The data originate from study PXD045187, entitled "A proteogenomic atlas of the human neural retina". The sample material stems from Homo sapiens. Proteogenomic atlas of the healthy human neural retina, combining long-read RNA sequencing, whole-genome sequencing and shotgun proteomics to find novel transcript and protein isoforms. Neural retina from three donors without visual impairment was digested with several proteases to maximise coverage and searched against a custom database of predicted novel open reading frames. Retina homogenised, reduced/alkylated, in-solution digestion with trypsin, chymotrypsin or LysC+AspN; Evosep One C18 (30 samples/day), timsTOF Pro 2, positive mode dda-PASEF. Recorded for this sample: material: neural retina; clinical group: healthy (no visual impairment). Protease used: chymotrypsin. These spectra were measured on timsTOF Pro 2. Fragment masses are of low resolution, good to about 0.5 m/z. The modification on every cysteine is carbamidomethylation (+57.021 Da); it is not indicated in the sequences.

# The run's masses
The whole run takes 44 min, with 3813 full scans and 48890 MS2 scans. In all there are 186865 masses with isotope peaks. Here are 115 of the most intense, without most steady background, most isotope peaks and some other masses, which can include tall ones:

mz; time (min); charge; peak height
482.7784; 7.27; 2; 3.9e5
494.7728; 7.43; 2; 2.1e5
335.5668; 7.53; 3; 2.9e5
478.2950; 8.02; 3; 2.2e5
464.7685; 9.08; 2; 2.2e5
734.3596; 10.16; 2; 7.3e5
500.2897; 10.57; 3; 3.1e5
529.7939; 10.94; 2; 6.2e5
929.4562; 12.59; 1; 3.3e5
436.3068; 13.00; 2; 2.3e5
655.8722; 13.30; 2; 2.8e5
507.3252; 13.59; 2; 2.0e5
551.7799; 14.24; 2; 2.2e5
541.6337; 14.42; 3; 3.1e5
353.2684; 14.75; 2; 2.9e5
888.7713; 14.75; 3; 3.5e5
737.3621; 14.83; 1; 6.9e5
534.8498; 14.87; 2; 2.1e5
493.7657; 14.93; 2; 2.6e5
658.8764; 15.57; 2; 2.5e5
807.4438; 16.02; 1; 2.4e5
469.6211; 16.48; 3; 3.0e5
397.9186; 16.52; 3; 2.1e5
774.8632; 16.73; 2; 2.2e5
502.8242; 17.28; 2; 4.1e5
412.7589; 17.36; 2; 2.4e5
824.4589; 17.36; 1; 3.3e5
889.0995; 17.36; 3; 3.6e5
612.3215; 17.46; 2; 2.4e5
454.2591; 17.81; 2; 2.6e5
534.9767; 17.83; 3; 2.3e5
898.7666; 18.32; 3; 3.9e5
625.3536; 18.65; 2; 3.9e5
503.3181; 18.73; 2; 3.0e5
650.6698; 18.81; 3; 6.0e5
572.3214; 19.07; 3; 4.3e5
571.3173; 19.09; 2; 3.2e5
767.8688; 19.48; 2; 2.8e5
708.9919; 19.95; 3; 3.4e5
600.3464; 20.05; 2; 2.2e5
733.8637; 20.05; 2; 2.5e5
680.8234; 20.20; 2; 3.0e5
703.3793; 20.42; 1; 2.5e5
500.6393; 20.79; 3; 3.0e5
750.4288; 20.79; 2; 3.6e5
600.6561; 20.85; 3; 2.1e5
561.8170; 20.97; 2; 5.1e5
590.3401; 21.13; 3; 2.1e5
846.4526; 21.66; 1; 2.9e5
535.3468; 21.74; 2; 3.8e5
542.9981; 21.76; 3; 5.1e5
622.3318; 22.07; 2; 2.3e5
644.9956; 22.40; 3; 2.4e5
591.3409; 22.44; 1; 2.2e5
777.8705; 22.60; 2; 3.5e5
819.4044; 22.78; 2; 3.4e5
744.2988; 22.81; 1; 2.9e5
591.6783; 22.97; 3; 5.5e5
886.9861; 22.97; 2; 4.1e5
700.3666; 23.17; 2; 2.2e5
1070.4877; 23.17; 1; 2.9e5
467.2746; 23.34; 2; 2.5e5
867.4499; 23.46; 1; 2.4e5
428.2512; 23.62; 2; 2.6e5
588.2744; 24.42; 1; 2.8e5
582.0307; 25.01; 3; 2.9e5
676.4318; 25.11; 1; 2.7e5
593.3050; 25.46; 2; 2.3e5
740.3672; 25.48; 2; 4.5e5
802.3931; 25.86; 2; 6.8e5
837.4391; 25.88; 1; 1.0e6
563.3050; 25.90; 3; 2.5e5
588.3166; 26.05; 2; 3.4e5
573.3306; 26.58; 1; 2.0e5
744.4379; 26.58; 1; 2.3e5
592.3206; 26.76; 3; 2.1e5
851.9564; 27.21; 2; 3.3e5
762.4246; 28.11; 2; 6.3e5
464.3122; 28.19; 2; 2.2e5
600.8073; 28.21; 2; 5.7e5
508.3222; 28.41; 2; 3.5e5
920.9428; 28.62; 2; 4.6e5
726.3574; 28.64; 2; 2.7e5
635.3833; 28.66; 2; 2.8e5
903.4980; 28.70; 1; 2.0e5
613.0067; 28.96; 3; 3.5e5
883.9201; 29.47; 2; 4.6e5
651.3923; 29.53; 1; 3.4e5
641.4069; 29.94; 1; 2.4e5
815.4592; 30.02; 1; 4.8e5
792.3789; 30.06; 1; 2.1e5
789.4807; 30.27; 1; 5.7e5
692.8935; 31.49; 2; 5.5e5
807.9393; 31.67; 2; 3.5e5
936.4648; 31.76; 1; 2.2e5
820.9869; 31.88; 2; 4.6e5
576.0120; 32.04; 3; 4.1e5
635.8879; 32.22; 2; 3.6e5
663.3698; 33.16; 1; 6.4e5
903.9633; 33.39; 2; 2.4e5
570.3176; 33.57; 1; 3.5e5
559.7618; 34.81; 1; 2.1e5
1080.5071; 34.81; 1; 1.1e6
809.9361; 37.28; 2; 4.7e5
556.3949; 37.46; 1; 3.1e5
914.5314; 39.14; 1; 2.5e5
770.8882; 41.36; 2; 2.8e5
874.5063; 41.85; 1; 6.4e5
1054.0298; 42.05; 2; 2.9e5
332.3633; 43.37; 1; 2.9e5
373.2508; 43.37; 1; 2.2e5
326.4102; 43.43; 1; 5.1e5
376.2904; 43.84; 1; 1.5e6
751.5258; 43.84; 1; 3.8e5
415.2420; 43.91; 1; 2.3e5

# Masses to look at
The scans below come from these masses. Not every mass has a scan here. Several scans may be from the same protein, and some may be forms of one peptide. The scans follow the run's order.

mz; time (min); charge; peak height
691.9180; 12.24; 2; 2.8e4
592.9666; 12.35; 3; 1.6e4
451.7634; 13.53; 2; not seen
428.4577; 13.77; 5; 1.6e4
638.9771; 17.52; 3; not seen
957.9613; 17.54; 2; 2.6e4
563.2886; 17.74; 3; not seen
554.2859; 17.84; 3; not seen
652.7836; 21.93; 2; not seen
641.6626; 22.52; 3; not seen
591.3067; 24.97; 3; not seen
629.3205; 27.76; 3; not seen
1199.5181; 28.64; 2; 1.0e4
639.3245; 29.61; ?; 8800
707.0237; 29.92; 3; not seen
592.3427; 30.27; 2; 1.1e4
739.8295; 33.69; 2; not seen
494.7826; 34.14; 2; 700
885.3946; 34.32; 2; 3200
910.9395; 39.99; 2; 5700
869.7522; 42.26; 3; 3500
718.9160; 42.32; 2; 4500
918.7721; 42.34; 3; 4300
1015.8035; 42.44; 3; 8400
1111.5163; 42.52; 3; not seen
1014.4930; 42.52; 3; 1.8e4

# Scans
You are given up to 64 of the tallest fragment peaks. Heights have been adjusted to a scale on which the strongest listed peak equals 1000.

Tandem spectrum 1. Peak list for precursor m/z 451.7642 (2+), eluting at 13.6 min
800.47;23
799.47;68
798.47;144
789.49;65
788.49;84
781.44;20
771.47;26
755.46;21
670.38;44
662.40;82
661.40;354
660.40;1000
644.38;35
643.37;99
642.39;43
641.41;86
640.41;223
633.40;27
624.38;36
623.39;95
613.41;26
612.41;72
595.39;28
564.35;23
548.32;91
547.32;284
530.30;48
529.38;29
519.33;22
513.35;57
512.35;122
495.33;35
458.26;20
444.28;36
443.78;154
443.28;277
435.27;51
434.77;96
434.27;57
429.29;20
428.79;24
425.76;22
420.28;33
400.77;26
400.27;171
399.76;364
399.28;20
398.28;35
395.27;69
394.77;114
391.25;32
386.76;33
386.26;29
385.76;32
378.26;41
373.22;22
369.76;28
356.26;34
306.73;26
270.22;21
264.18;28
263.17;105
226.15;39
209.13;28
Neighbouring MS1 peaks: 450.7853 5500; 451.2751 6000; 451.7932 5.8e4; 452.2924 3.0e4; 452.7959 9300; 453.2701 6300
Peak annotations: 263.17 (y2), 391.25 (y3), 547.32 (y4), 660.40 (y5), 788.49 (y6), 394.77 (y6++), 356.26 (b3), 512.35 (b4), 640.41 (b5), 373.22 (y3-H2O), 530.30 (y4-NH3), 643.37 (y5-NH3), 771.47 (y6-NH3), 226.15 (b2-NH3), 495.33 (b4-NH3), 623.39 (b5-NH3), 612.41 (a5), 548.32 (y4 isotope), 624.38 (b5-NH3 isotope), 641.41 (b5 isotope), 644.38 (y5-NH3 isotope), 661.40 (y5 isotope)
Peptide matches:
* NKLRQPF, 55%
* NQLRKML, 40%
The evidence is split between these peptides.

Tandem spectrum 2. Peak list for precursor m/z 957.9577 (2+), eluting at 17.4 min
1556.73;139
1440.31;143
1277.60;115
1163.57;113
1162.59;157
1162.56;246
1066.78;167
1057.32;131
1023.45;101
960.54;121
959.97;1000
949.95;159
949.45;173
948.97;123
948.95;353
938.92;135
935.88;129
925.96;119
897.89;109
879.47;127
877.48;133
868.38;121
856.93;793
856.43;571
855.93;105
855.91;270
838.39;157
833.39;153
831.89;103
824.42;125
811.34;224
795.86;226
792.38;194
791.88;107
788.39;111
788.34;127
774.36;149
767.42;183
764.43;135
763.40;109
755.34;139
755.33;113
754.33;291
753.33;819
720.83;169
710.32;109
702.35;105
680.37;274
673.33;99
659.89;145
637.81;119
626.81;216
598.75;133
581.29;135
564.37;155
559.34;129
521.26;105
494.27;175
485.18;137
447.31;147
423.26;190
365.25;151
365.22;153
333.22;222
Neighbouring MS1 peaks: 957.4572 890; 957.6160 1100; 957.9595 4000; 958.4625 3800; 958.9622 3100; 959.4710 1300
Peak annotations: 333.22 (y2), 763.40 (y6), 1162.56 (y10), 1277.60 (y11), 365.22 (b3), 494.27 (b4), 581.29 (b5), 753.33 (b7), 960.54 (y8-H2O), 833.39 (b8-NH3), 948.95 (precursor-H2O++), 754.33 (b7 isotope)
Peptide matches:
* HLNESGDPSSKSTEIKW, 99%

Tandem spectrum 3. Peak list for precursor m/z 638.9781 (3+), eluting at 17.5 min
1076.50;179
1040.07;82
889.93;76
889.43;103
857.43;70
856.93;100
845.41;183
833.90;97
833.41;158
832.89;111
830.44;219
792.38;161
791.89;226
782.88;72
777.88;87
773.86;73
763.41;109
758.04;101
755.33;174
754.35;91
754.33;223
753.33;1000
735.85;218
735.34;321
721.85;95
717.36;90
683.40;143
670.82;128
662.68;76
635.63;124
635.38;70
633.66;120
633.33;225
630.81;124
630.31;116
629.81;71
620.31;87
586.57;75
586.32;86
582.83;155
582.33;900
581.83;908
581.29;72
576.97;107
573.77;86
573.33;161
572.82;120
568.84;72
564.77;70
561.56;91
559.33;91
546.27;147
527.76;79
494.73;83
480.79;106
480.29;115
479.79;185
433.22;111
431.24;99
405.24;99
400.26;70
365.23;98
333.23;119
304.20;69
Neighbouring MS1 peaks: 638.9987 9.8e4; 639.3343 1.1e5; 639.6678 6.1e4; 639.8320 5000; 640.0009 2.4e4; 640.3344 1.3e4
Same neutral mass as scan 2, in a different charge state and at about the same time. Recurring here: that scan's b3, b5, b7, y2 and y6.
Peak annotations: 333.23 (y2), 763.41 (y6), 581.83 (y10++), 832.89 (y15++), 889.43 (y16++), 365.23 (b3), 581.29 (b5), 753.33 (b7), 576.97 (b11++), 670.82 (b13++), 735.34 (b14++), 791.89 (b15++), 782.88 (b15-H2O++), 620.31 (b12++ or b6-H2O), 754.33 (b7 isotope)
Peptide matches:
* HLNESGDPSSKSTEIKW, 99%

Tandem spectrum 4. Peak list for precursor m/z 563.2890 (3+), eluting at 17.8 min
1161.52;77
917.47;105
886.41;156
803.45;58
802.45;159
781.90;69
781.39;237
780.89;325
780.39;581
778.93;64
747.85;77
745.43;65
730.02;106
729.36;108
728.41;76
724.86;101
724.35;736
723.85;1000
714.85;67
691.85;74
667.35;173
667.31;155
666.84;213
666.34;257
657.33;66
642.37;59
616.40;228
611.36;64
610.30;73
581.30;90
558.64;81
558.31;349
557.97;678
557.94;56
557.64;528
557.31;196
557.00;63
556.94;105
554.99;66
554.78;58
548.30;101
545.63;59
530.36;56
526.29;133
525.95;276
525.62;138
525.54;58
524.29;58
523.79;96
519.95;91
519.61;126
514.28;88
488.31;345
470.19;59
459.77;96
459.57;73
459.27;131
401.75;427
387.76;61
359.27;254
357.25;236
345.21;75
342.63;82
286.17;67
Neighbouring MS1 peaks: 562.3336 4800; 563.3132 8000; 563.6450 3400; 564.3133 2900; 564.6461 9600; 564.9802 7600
Peak annotations: 359.27 (y3), 488.31 (y4), 616.40 (y5), 745.43 (y6), 802.45 (y7), 401.75 (y7++), 917.47 (y8), 459.27 (y8++), 523.79 (y9++), 1161.52 (y10), 581.30 (y10++), 666.34 (y12++), 723.85 (y13++), 780.39 (y14++), 357.25 (b3), 642.37 (b6), 886.41 (b8), 778.93 (b14++), 519.61 (b14+++), 728.41 (y6-NH3), 714.85 (y13-H2O++), 691.85 (b13-H2O++), 557.64 (precursor-H2O+++), 803.45 (y7 isotope)
Peptide matches:
* KLDGLDEDGEKEARL, 99%

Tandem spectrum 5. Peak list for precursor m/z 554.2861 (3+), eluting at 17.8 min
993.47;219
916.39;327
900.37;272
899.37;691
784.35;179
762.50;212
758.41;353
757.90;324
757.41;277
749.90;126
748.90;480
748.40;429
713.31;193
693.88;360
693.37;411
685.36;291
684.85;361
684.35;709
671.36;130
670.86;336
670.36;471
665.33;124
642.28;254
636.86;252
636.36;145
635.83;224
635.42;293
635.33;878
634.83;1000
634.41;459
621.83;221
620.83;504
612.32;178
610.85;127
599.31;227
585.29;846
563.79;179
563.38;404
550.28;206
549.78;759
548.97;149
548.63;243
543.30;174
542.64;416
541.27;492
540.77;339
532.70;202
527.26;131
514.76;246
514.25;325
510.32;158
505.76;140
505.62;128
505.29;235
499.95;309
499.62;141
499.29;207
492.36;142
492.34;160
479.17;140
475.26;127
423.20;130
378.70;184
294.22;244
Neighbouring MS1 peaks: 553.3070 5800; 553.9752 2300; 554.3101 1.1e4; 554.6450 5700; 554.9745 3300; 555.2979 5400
Peak annotations: 294.22 (y2), 492.34 (y4), 563.38 (y5), 634.41 (y6), 762.50 (y7), 693.37 (y13++), 757.41 (y14++), 527.26 (b4), 642.28 (b5), 713.31 (b6), 784.35 (b7), 899.37 (b8), 514.25 (b9++), 549.78 (b10++), 585.29 (b11++), 634.83 (b12++), 684.35 (b13++), 748.40 (b14++), 475.26 (y4-NH3 or y9++), 505.29 (b9-H2O++ or y14+++), 510.32 (y10++ or b4-NH3), 548.63 (precursor-H2O+++), 900.37 (b8 isotope)
Peptide matches:
* FQNHDAADKAAVVKF, 99%

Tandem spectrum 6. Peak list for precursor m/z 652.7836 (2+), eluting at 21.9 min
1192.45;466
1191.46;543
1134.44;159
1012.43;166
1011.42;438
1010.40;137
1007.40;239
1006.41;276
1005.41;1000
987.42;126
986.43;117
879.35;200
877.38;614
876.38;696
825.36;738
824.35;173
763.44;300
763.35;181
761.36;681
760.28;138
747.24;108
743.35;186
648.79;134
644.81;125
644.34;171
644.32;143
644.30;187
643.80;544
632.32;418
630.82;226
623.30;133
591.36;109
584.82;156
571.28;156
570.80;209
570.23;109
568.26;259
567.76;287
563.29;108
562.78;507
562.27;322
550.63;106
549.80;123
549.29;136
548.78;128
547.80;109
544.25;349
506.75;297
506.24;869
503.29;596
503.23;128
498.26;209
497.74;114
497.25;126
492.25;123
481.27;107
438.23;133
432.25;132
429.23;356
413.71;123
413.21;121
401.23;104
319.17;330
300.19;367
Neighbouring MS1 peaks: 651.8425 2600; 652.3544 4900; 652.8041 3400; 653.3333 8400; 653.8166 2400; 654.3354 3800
Peak annotations: 319.17 (y2), 432.25 (y3), 503.29 (y4), 632.32 (y5), 761.36 (y6), 876.38 (y7), 1005.41 (y8), 1134.44 (y9), 567.76 (y9++), 1191.46 (y10), 300.19 (b3), 429.23 (b4), 544.25 (b5), 986.43 (b9), 562.27 (b10++), 743.35 (y6-H2O), 987.42 (y8-H2O), 401.23 (a4), 643.80 (precursor-H2O++), 1006.41 (y8 isotope), 1192.45 (y10 isotope)
Peptide matches:
* LGEEDEEALHY, 99%

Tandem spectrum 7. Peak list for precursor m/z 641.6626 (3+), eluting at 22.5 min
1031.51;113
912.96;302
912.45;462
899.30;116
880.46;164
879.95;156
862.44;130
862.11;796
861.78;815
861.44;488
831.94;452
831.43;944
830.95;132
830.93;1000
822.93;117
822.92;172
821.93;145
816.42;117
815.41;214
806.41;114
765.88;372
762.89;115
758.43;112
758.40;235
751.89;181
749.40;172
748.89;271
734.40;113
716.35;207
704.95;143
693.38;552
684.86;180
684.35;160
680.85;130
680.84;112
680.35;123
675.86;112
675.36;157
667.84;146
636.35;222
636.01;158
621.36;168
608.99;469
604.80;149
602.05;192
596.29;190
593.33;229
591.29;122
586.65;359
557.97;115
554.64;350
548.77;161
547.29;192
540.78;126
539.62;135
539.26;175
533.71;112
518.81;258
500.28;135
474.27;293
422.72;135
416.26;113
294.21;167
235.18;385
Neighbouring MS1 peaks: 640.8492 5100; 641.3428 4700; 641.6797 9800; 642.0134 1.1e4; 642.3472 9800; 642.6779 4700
Against scan 5, this peptide measures about 262.13 Da heavier. Shared peaks include scan 5's y2 and y13++. Shifted by that mass, divided by the ion's charge: scan 5's b10++ to 680.85 (b12++ here), b11++ to 716.35 (b13++ here), b12++ to 765.88 (b14++ here), b13++ to 815.41 (b15++ here).
Peak annotations: 294.21 (y2), 693.38 (y13++), 830.93 (y15++), 554.64 (y15+++), 912.45 (y16++), 608.99 (y16+++), 680.85 (b12++), 716.35 (b13++), 765.88 (b14++), 815.41 (b15++), 586.65 (b16+++), 235.18 (a2), 636.35 (y12++ or b11-H2O++)
Peptide matches:
* VYFQNHDAADKAAVVKF, 99%

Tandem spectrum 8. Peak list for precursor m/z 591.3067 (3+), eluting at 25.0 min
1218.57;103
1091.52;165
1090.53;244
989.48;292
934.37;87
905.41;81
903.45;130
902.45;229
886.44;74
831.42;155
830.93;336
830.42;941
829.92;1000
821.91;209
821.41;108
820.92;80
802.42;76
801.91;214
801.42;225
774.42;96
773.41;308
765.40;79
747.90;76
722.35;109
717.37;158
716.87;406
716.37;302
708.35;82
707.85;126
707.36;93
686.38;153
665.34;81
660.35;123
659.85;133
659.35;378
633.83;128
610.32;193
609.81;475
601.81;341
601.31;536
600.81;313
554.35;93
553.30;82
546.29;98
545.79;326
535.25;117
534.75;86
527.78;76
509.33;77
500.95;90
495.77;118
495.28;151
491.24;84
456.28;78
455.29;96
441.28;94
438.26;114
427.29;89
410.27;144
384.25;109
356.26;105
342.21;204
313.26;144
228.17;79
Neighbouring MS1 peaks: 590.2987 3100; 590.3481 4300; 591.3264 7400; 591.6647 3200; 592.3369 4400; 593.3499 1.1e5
Peak annotations: 686.38 (y6), 773.41 (y7), 902.45 (y8), 989.48 (y9), 495.28 (y9++), 1090.53 (y10), 545.79 (y10++), 1218.57 (y11), 609.81 (y11++), 659.35 (y12++), 716.37 (y13++), 801.42 (y15++), 829.92 (y16++), 228.17 (b3), 455.29 (b5), 554.35 (b6), 600.81 (y11-H2O++), 820.92 (y16-H2O++), 438.26 (b5-NH3), 665.34 (b7-NH3), 765.40 (b8-H2O), 491.24 (b10-H2O++), 313.26 (a4), 534.75 (b11-H2O++ or y15+++), 707.36 (b14++ or y13-H2O++), 774.42 (y7 isotope), 903.45 (y8 isotope), 1091.52 (y10 isotope)
Peptide matches:
* IGGLNVQTSESGLRGHF, 99%

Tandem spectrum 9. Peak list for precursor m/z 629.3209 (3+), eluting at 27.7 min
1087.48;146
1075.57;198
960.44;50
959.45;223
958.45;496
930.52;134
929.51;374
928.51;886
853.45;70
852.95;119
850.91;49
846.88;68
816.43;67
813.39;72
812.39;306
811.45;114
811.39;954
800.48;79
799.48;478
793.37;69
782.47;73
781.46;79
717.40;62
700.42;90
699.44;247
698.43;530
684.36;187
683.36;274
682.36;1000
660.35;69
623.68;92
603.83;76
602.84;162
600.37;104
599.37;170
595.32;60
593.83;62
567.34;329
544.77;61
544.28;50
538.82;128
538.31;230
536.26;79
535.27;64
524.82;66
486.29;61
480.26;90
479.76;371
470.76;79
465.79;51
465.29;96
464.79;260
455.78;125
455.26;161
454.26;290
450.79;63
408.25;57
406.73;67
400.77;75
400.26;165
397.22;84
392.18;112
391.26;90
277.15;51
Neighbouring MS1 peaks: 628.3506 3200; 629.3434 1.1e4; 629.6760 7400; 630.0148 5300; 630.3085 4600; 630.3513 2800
Peak annotations: 454.26 (y4), 567.34 (y5), 682.36 (y6), 811.39 (y7), 958.45 (y8), 479.76 (y8++), 1087.48 (y9), 544.28 (y9++), 599.37 (b5), 698.43 (b6), 799.48 (b7), 400.26 (b7++), 928.51 (b8), 464.79 (b8++), 1075.57 (b9), 538.31 (b9++), 602.84 (b10++), 660.35 (b11++), 852.95 (b15++), 793.37 (y7-H2O), 470.76 (y8-H2O++), 535.27 (y9-H2O++), 455.78 (b8-H2O++), 593.83 (b10-H2O++), 623.68 (precursor-H2O+++), 683.36 (y6 isotope), 699.44 (b6 isotope), 800.48 (b7 isotope), 929.51 (b8 isotope), 959.45 (y8 isotope)
Peptide matches:
* LTRVEVTEFEDIKSGY, 99%

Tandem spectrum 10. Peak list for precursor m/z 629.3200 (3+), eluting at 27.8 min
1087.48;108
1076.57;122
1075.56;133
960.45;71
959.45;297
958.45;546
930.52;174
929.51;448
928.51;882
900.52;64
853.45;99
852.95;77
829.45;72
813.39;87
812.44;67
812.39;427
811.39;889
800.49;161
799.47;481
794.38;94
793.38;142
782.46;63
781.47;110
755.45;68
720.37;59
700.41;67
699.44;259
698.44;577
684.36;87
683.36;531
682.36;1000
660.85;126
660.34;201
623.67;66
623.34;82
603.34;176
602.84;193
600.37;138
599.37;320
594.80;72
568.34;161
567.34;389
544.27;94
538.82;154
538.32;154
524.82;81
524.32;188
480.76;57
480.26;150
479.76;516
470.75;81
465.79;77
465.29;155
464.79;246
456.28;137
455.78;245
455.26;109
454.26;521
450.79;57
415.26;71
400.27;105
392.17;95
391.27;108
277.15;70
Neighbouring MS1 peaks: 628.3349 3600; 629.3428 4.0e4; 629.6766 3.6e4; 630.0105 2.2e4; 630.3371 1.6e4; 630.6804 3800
The same precursor as scan 9 and at about the same time. Shared peaks include that scan's y4, y5, y6, y7, y8, y8++, y9 and y9++.
Peak annotations: 454.26 (y4), 567.34 (y5), 682.36 (y6), 811.39 (y7), 958.45 (y8), 479.76 (y8++), 1087.48 (y9), 544.27 (y9++), 594.80 (y10++), 599.37 (b5), 698.44 (b6), 799.47 (b7), 400.27 (b7++), 928.51 (b8), 464.79 (b8++), 1075.56 (b9), 538.32 (b9++), 602.84 (b10++), 660.34 (b11++), 852.95 (b15++), 793.38 (y7-H2O), 470.75 (y8-H2O++), 455.78 (b8-H2O++), 623.34 (precursor-H2O+++), 455.26 (y4 isotope), 568.34 (y5 isotope), 600.37 (b5 isotope), 683.36 (y6 isotope), 699.44 (b6 isotope), 800.49 (b7 isotope), 812.39 (y7 isotope), 929.51 (b8 isotope), 959.45 (y8 isotope)
Peptide matches:
* LTRVEVTEFEDIKSGY, 99%

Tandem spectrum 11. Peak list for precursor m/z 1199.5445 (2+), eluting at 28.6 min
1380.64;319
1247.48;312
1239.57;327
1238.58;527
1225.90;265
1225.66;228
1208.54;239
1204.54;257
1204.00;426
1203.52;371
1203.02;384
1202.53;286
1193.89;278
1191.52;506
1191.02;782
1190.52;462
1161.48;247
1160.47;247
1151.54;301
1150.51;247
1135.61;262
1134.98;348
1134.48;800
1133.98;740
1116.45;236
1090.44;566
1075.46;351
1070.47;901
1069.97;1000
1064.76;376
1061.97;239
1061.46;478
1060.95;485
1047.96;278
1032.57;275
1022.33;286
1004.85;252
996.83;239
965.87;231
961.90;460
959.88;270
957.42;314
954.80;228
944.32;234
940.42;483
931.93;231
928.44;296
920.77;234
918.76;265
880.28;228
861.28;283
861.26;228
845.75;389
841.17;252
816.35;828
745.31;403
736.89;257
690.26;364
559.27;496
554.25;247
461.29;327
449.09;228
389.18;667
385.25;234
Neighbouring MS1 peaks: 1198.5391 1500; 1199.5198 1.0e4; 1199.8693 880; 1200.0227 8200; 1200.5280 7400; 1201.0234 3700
Peak annotations: 461.29 (y4), 1151.54 (y11), 1238.58 (y12), 1380.64 (y14), 920.77 (y19++), 559.27 (b5), 745.31 (b7), 816.35 (b8), 1160.47 (b12), 1247.48 (b13), 1190.52 (precursor-H2O++), 1239.57 (y12 isotope)
Peptide matches:
* SNVEEADAAMAASPHAVDGNTVEL, 90%

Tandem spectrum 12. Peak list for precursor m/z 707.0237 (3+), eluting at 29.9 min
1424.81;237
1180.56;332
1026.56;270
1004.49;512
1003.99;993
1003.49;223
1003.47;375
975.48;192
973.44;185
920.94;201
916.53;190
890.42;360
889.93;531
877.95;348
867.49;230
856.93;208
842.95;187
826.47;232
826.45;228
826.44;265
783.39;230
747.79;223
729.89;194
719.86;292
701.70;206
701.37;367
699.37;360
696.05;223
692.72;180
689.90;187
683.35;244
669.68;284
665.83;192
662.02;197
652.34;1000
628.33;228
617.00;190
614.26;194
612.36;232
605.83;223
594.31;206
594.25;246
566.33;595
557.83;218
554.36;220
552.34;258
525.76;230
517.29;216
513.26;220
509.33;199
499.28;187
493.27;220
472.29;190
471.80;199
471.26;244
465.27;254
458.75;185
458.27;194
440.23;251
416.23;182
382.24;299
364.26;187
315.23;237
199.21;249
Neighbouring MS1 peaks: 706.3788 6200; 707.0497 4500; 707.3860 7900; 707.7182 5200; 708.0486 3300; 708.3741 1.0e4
Relative to scan 8, this peptide measures about 347.15 Da heavier. Recurring here: scan 8's b6. Moved by the same mass, divided by the ion's charge: scan 8's y13++ to 889.93 (y16++ here), y15++ to 975.48 (y18++ here), y16++ to 1003.99 (y19++ here).
Peak annotations: 513.26 (y4), 889.93 (y16++), 975.48 (y18++), 1003.99 (y19++), 554.36 (b6), 877.95 (b17++), 652.34 (b19+++), 783.39 (b8 or y14++), 701.37 (precursor-H2O+++)
Peptide matches:
* IGGLNVQTSESGLRGHFEAF, 90%

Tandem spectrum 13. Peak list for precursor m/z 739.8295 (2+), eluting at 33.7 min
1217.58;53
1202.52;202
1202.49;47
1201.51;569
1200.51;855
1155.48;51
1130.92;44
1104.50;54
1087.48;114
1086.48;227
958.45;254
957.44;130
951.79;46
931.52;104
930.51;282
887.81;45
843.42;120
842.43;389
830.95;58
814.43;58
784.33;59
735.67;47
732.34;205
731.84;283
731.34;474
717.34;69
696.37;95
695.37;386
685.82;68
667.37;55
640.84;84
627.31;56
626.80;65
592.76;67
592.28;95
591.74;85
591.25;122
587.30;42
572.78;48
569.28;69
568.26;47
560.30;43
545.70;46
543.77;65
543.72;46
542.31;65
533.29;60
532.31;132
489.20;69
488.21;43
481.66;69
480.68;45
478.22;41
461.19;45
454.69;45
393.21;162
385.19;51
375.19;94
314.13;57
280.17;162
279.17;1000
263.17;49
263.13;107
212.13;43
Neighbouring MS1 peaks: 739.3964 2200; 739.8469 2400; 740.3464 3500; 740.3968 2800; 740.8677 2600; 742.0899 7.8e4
Peak annotations: 279.17 (y2), 393.21 (y3), 784.33 (y6), 385.19 (b3), 532.31 (b4), 695.37 (b5), 842.43 (b6), 957.44 (b7), 1086.48 (b8), 1200.51 (b9), 375.19 (y3-H2O), 667.37 (a5), 814.43 (a6), 533.29 (b4 isotope), 696.37 (b5 isotope), 843.42 (b6 isotope), 1087.48 (b8 isotope), 1201.51 (b9 isotope)
Peptide matches:
* RIDFYFDENPY, 99%

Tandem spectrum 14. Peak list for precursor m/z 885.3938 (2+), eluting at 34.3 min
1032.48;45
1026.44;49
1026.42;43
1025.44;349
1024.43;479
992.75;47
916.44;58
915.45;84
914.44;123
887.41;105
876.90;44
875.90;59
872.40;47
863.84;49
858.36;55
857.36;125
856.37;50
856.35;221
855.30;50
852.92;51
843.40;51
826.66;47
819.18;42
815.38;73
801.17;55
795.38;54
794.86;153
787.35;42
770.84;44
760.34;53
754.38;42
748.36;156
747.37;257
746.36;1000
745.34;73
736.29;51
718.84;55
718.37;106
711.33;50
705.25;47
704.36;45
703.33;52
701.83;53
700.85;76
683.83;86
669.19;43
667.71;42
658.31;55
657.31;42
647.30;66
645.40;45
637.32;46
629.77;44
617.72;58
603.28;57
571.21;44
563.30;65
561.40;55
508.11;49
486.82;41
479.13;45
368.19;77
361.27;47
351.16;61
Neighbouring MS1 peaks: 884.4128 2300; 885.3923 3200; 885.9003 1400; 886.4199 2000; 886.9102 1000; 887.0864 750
Peak annotations: 368.19 (y2), 856.35 (y6), 1024.43 (y8), 647.30 (b6), 746.36 (b7), 843.40 (b8), 914.44 (b9), 794.86 (b14++), 718.37 (a7), 815.38 (a8), 747.37 (b7 isotope), 915.45 (b9 isotope), 1025.44 (y8 isotope)
Peptide matches:
* KCEASAVPAPDFEWY, 99%

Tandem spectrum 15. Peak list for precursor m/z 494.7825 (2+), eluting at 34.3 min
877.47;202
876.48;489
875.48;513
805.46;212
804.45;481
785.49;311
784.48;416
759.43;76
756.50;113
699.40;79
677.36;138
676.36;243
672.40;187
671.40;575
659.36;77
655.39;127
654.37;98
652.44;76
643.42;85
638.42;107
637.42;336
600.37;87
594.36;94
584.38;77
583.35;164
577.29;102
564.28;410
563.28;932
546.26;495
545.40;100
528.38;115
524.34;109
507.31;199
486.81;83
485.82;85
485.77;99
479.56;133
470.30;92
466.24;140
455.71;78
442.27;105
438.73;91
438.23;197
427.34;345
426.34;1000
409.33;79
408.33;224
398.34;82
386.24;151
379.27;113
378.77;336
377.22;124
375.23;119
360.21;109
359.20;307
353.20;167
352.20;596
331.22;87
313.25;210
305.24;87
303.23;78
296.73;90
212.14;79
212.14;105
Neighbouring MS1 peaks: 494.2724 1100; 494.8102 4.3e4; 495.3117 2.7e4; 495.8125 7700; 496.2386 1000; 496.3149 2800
Peak annotations: 352.20 (y2), 466.24 (y3), 563.28 (y4), 676.36 (y5), 804.45 (y6), 875.48 (y7), 438.23 (y7++), 313.25 (b3), 426.34 (b4), 637.42 (b6), 784.48 (b7), 659.36 (y5-NH3), 408.33 (b4-H2O), 398.34 (a4), 756.50 (a7), 485.77 (precursor-H2O++), 353.20 (y2 isotope), 427.34 (b4 isotope), 564.28 (y4 isotope), 638.42 (b6 isotope), 677.36 (y5 isotope), 805.46 (y6 isotope)
Peptide matches:
* IAKIPNFW, 99%

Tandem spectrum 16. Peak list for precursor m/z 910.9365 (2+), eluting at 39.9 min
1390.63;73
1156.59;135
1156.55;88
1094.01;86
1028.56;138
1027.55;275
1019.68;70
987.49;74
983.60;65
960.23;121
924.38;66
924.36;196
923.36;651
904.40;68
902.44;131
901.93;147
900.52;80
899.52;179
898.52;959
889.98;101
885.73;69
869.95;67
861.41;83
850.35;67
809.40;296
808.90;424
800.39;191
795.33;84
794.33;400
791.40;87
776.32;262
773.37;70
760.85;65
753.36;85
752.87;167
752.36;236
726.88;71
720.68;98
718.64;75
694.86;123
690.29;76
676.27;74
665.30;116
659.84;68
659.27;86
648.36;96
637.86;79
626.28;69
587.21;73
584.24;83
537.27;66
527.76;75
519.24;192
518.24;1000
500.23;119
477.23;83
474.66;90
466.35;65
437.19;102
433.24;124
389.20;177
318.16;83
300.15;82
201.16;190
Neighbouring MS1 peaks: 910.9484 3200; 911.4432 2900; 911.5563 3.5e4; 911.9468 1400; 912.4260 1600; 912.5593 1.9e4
Peak annotations: 433.24 (y3), 898.52 (y7), 1027.55 (y8), 1156.59 (y9), 389.20 (b4), 518.24 (b5), 665.30 (b6), 794.33 (b7), 923.36 (b8), 694.86 (b12++), 808.90 (b14++), 500.23 (b5-H2O), 776.32 (b7-H2O), 300.15 (b3-H2O or y2-H2O), 318.16 (b3 or y2), 752.36 (y12++ or b13++), 901.93 (precursor-H2O++), 519.24 (b5 isotope), 795.33 (b7 isotope), 899.52 (y7 isotope), 924.36 (b8 isotope), 1028.56 (y8 isotope)
Peptide matches:
* STEAEFEEPRVIDLW, 99%

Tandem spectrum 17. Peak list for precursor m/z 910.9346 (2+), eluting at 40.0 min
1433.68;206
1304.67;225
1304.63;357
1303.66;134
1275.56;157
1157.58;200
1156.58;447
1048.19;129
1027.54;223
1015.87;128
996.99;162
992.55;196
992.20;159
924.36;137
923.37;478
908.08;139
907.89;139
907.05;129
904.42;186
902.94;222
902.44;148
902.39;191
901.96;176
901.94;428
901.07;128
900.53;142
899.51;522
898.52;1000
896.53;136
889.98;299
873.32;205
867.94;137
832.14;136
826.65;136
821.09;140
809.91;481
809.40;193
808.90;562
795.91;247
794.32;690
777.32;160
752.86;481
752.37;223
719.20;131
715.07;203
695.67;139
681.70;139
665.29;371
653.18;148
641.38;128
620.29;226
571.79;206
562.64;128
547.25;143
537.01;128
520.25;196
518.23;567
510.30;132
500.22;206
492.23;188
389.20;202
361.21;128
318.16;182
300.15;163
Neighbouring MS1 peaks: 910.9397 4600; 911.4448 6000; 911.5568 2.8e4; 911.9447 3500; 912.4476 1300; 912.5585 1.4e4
Same precursor as scan 16 and at about the same time. Recurring here: that scan's b5, b6, b7, b8, b14++, y7, y8 and y9.
Peak annotations: 898.52 (y7), 1027.54 (y8), 1156.58 (y9), 1303.66 (y10), 389.20 (b4), 518.23 (b5), 665.29 (b6), 794.32 (b7), 923.37 (b8), 1275.56 (b11), 808.90 (b14++), 500.22 (b5-H2O), 361.21 (a4), 300.15 (b3-H2O or y2-H2O), 318.16 (b3 or y2), 752.37 (y12++ or b13++), 901.94 (precursor-H2O++), 899.51 (y7 isotope), 924.36 (b8 isotope), 1157.58 (y9 isotope)
Peptide matches:
* STEAEFEEPRVIDLW, 99%

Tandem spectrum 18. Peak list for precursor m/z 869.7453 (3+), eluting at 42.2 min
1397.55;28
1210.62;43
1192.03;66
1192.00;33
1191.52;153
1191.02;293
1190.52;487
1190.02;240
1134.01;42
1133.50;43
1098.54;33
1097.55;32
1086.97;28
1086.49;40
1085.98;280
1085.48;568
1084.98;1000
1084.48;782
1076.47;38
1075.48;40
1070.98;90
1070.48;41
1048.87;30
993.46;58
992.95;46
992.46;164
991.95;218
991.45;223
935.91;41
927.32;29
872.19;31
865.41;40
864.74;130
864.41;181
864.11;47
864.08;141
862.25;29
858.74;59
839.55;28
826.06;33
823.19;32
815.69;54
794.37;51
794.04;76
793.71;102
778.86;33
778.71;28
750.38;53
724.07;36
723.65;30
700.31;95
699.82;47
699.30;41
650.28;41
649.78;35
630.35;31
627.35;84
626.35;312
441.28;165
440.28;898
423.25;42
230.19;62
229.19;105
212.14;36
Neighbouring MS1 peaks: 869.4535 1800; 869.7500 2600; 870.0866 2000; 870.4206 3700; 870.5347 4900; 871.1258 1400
Peak annotations: 229.19 (y2), 440.28 (y4), 626.35 (y5), 1097.55 (y9), 1210.62 (y10), 649.78 (b13++), 1397.55 (b14), 699.30 (b14++), 991.95 (b19++), 1084.98 (b20++), 1190.52 (b22++), 793.71 (b22+++), 864.08 (precursor-H2O+++)
Peptide matches:
* TDHSDAGADELGEVIKDDIWPNPL, 90%

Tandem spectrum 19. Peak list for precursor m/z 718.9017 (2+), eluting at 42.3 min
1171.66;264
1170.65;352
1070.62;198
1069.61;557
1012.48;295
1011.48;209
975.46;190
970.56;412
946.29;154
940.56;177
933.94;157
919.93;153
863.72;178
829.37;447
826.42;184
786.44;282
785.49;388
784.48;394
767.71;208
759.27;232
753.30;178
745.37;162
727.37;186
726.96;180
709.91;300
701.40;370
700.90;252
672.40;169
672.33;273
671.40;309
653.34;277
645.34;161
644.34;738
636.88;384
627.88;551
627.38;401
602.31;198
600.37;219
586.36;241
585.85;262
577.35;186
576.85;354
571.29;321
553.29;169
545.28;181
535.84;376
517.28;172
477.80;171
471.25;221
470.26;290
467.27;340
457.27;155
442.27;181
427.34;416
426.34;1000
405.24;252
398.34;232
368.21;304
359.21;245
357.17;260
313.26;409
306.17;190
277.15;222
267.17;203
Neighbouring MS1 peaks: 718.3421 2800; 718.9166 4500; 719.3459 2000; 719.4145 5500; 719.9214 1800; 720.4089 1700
Relative to scan 15, the neutral mass is about 448.24 Da heavier. The peaks in common include scan 15's b3, b4 and b7. Moved by the same mass: scan 15's y4 to 1011.48 (y8 here).
Peak annotations: 267.17 (y2), 368.21 (y3), 467.27 (y4), 653.34 (y5), 1011.48 (y8), 313.26 (b3), 426.34 (b4), 784.48 (b7), 970.56 (b8), 1069.61 (b9), 1170.65 (b10), 398.34 (a4), 709.91 (precursor-H2O++), 1070.62 (b9 isotope), 1171.66 (b10 isotope)
Peptide matches:
* IAKIPNFWVTTF, 99%

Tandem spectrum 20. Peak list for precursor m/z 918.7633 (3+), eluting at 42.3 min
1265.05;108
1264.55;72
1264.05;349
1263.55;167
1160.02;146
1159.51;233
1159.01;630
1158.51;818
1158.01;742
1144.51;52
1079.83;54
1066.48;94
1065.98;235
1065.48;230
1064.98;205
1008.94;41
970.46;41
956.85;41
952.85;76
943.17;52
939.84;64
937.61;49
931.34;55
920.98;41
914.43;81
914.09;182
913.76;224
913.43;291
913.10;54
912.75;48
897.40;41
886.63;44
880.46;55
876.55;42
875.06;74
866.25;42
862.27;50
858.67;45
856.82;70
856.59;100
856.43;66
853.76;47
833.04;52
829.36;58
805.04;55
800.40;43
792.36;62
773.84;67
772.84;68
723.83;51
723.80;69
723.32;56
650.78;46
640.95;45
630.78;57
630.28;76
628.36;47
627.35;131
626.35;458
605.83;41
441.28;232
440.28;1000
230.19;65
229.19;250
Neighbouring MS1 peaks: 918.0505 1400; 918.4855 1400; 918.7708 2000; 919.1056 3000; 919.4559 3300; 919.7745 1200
Against scan 18, this peptide measures about 147.05 Da heavier. Recurring here: scan 18's y2, y4 and y5. Shifted by that mass, divided by the ion's charge: scan 18's b13++ to 723.32 (b14++ here), b14++ to 772.84 (b15++ here), b19++ to 1065.48 (b20++ here), b20++ to 1158.51 (b21++ here), b22++ to 1264.05 (b23++ here).
Peak annotations: 229.19 (y2), 440.28 (y4), 626.35 (y5), 630.28 (b12++), 723.32 (b14++), 772.84 (b15++), 829.36 (b16++), 1065.48 (b20++), 1158.51 (b21++), 1264.05 (b23++), 441.28 (y4 isotope), 627.35 (y5 isotope)
Peptide matches:
* FTDHSDAGADELGEVIKDDIWPNPL, 90%

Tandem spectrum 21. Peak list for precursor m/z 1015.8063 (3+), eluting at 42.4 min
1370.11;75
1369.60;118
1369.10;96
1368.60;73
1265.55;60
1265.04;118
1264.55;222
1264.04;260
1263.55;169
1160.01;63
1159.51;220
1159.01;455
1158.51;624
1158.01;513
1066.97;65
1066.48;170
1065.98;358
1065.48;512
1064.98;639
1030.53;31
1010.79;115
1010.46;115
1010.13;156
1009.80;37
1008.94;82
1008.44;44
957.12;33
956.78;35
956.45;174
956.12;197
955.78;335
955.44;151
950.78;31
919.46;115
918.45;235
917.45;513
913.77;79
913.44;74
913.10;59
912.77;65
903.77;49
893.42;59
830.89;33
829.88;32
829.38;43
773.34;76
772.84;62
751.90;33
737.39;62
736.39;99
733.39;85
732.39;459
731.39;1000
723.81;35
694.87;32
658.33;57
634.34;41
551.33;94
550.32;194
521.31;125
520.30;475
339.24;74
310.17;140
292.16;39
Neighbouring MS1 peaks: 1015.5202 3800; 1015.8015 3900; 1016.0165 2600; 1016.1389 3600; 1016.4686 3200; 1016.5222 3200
Against scan 20, this peptide measures about 291.13 Da heavier. Recurring here: that scan's b15++, b16++, b21++ and b23++. Shifted by that mass: scan 20's y2 to 520.30 (y4 here), y4 to 731.39 (y6 here), y5 to 917.45 (y7 here).
Peak annotations: 310.17 (y2), 520.30 (y4), 634.34 (y5), 731.39 (y6), 917.45 (y7), 1030.53 (y8), 694.87 (y11++), 772.84 (b15++), 829.38 (b16++), 893.42 (b17++), 1008.94 (b19++), 1064.98 (b20++), 1158.51 (b21++), 1263.55 (b23++), 1369.10 (b25++), 955.78 (b26+++), 292.16 (y2-H2O), 1010.13 (precursor-H2O+++), 521.31 (y4 isotope), 732.39 (y6 isotope), 918.45 (y7 isotope)
Peptide matches:
* FTDHSDAGADELGEVIKDDIWPNPLQY, 90%

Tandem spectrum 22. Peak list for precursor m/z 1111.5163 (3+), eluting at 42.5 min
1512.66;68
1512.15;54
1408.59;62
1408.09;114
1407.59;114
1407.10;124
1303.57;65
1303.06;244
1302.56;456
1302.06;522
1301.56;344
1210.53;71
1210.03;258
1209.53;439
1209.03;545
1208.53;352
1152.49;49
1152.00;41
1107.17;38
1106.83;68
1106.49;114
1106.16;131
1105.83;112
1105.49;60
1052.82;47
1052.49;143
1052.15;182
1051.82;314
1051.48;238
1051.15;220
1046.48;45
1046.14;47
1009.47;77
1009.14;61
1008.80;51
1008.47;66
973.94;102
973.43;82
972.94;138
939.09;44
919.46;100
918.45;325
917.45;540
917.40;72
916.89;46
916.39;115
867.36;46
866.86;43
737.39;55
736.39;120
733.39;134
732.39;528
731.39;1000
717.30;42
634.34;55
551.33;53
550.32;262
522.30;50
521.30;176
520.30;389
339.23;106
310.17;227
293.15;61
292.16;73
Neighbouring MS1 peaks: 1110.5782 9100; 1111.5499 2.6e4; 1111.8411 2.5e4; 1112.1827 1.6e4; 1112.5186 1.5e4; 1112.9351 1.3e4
Relative to scan 21, the neutral mass is about 287.13 Da heavier. Shared peaks include scan 21's y2, y4, y5, y6 and y7. Moved by the same mass, divided by the ion's charge: scan 21's b15++ to 916.39 (b17++ here), b16++ to 972.94 (b18++ here), b20++ to 1209.03 (b22++ here), b21++ to 1302.06 (b23++ here), b23++ to 1407.10 (b25++ here).
Peak annotations: 310.17 (y2), 520.30 (y4), 634.34 (y5), 731.39 (y6), 917.45 (y7), 717.30 (b13++), 866.86 (b16++), 916.39 (b17++), 972.94 (b18++), 1152.00 (b21++), 1209.03 (b22++), 1302.06 (b23++), 1407.10 (b25++), 1512.15 (b27++), 1051.48 (b28+++), 292.16 (y2-H2O), 1105.83 (precursor-H2O+++), 521.30 (y4 isotope), 732.39 (y6 isotope), 918.45 (y7 isotope)
Peptide matches:
* TWFTDHSDAGADELGEVIKDDIWPNPLQY, 90%

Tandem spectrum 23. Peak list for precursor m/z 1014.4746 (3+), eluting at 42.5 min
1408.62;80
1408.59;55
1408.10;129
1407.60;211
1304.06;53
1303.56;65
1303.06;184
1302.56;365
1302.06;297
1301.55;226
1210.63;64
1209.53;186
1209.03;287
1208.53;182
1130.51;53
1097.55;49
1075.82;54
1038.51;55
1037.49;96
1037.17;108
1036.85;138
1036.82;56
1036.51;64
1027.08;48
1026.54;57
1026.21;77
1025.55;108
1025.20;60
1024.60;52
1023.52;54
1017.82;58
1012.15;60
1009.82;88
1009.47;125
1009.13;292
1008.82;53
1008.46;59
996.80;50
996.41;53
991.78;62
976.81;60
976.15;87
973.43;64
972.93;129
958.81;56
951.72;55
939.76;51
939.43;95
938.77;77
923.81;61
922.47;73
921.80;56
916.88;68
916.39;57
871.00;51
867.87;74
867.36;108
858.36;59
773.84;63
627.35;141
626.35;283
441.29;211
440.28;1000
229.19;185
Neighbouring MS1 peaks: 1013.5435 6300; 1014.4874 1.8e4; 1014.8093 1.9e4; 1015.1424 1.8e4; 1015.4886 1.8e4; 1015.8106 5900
Against scan 20, the neutral mass is about 287.13 Da heavier. Recurring here: that scan's y2, y4 and y5. Moved by the same mass, divided by the ion's charge: scan 20's b12++ to 773.84 (b14++ here), b15++ to 916.39 (b17++ here), b16++ to 972.93 (b18++ here), b20++ to 1209.03 (b22++ here), b21++ to 1302.06 (b23++ here).
Peak annotations: 229.19 (y2), 440.28 (y4), 626.35 (y5), 1097.55 (y9), 773.84 (b14++), 916.39 (b17++), 972.93 (b18++), 1036.85 (b19++), 1209.03 (b22++), 1302.06 (b23++), 1407.60 (b25++), 441.29 (y4 isotope), 627.35 (y5 isotope)
Peptide matches:
* TWFTDHSDAGADELGEVIKDDIWPNPL, 90%

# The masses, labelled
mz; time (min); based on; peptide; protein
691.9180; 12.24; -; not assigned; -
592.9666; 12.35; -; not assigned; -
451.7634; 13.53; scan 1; NKLRQPF (uncertain); SET (or a close relative), if the peptide is right
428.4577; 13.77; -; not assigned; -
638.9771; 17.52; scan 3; HLNESGDPSSKSTEIKW; SET
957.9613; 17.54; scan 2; HLNESGDPSSKSTEIKW; SET
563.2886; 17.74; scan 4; KLDGLDEDGEKEARL; LRPAP1
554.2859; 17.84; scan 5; FQNHDAADKAAVVKF; HNRNPA0
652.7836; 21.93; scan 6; LGEEDEEALHY; SET (or a close relative)
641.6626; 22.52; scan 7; VYFQNHDAADKAAVVKF; HNRNPA0
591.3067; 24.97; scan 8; IGGLNVQTSESGLRGHF; HNRNPA0
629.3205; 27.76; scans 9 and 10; LTRVEVTEFEDIKSGY; SET
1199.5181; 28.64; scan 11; SNVEEADAAMAASPHAVDGNTVEL; HNRNPA0
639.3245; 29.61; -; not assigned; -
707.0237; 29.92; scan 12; IGGLNVQTSESGLRGHFEAF; HNRNPA0
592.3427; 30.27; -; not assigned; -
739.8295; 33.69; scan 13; RIDFYFDENPY; SET (or a close relative)
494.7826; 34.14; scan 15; IAKIPNFW; SET
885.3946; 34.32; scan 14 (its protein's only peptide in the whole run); KCEASAVPAPDFEWY; LSAMP (rests on one peptide)
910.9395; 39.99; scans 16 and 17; STEAEFEEPRVIDLW; LRPAP1
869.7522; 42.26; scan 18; TDHSDAGADELGEVIKDDIWPNPL; SET
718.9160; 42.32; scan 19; IAKIPNFWVTTF; SET
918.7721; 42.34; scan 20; FTDHSDAGADELGEVIKDDIWPNPL; SET
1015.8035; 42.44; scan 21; FTDHSDAGADELGEVIKDDIWPNPLQY; SET
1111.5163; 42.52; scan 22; TWFTDHSDAGADELGEVIKDDIWPNPLQY; SET
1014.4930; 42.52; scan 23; TWFTDHSDAGADELGEVIKDDIWPNPL; SET

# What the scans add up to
- Scans 2, 3, 6, 9, 10, 13, 15, 18, 19, 20, 21, 22 and 23: 11 peptides of Protein SET (SET, Q01105). These scans cover residues 88-99, 109-146, 157-173 and 204-232 of its 290 residues. 2 of the peptides could also come from a close relative. Scan 1 may belong here too.
- Scans 4, 16 and 17: 2 peptides of Alpha-2-macroglobulin receptor-associated protein (LRPAP1, P30533). These scans cover residues 97-111 and 247-261 of its 357 residues.
- Scans 5, 7, 8, 11 and 12: 5 peptides of Heterogeneous nuclear ribonucleoprotein A0 (HNRNPA0, Q13151). These scans cover residues 11-30, 56-79 and 144-160 of its 305 residues.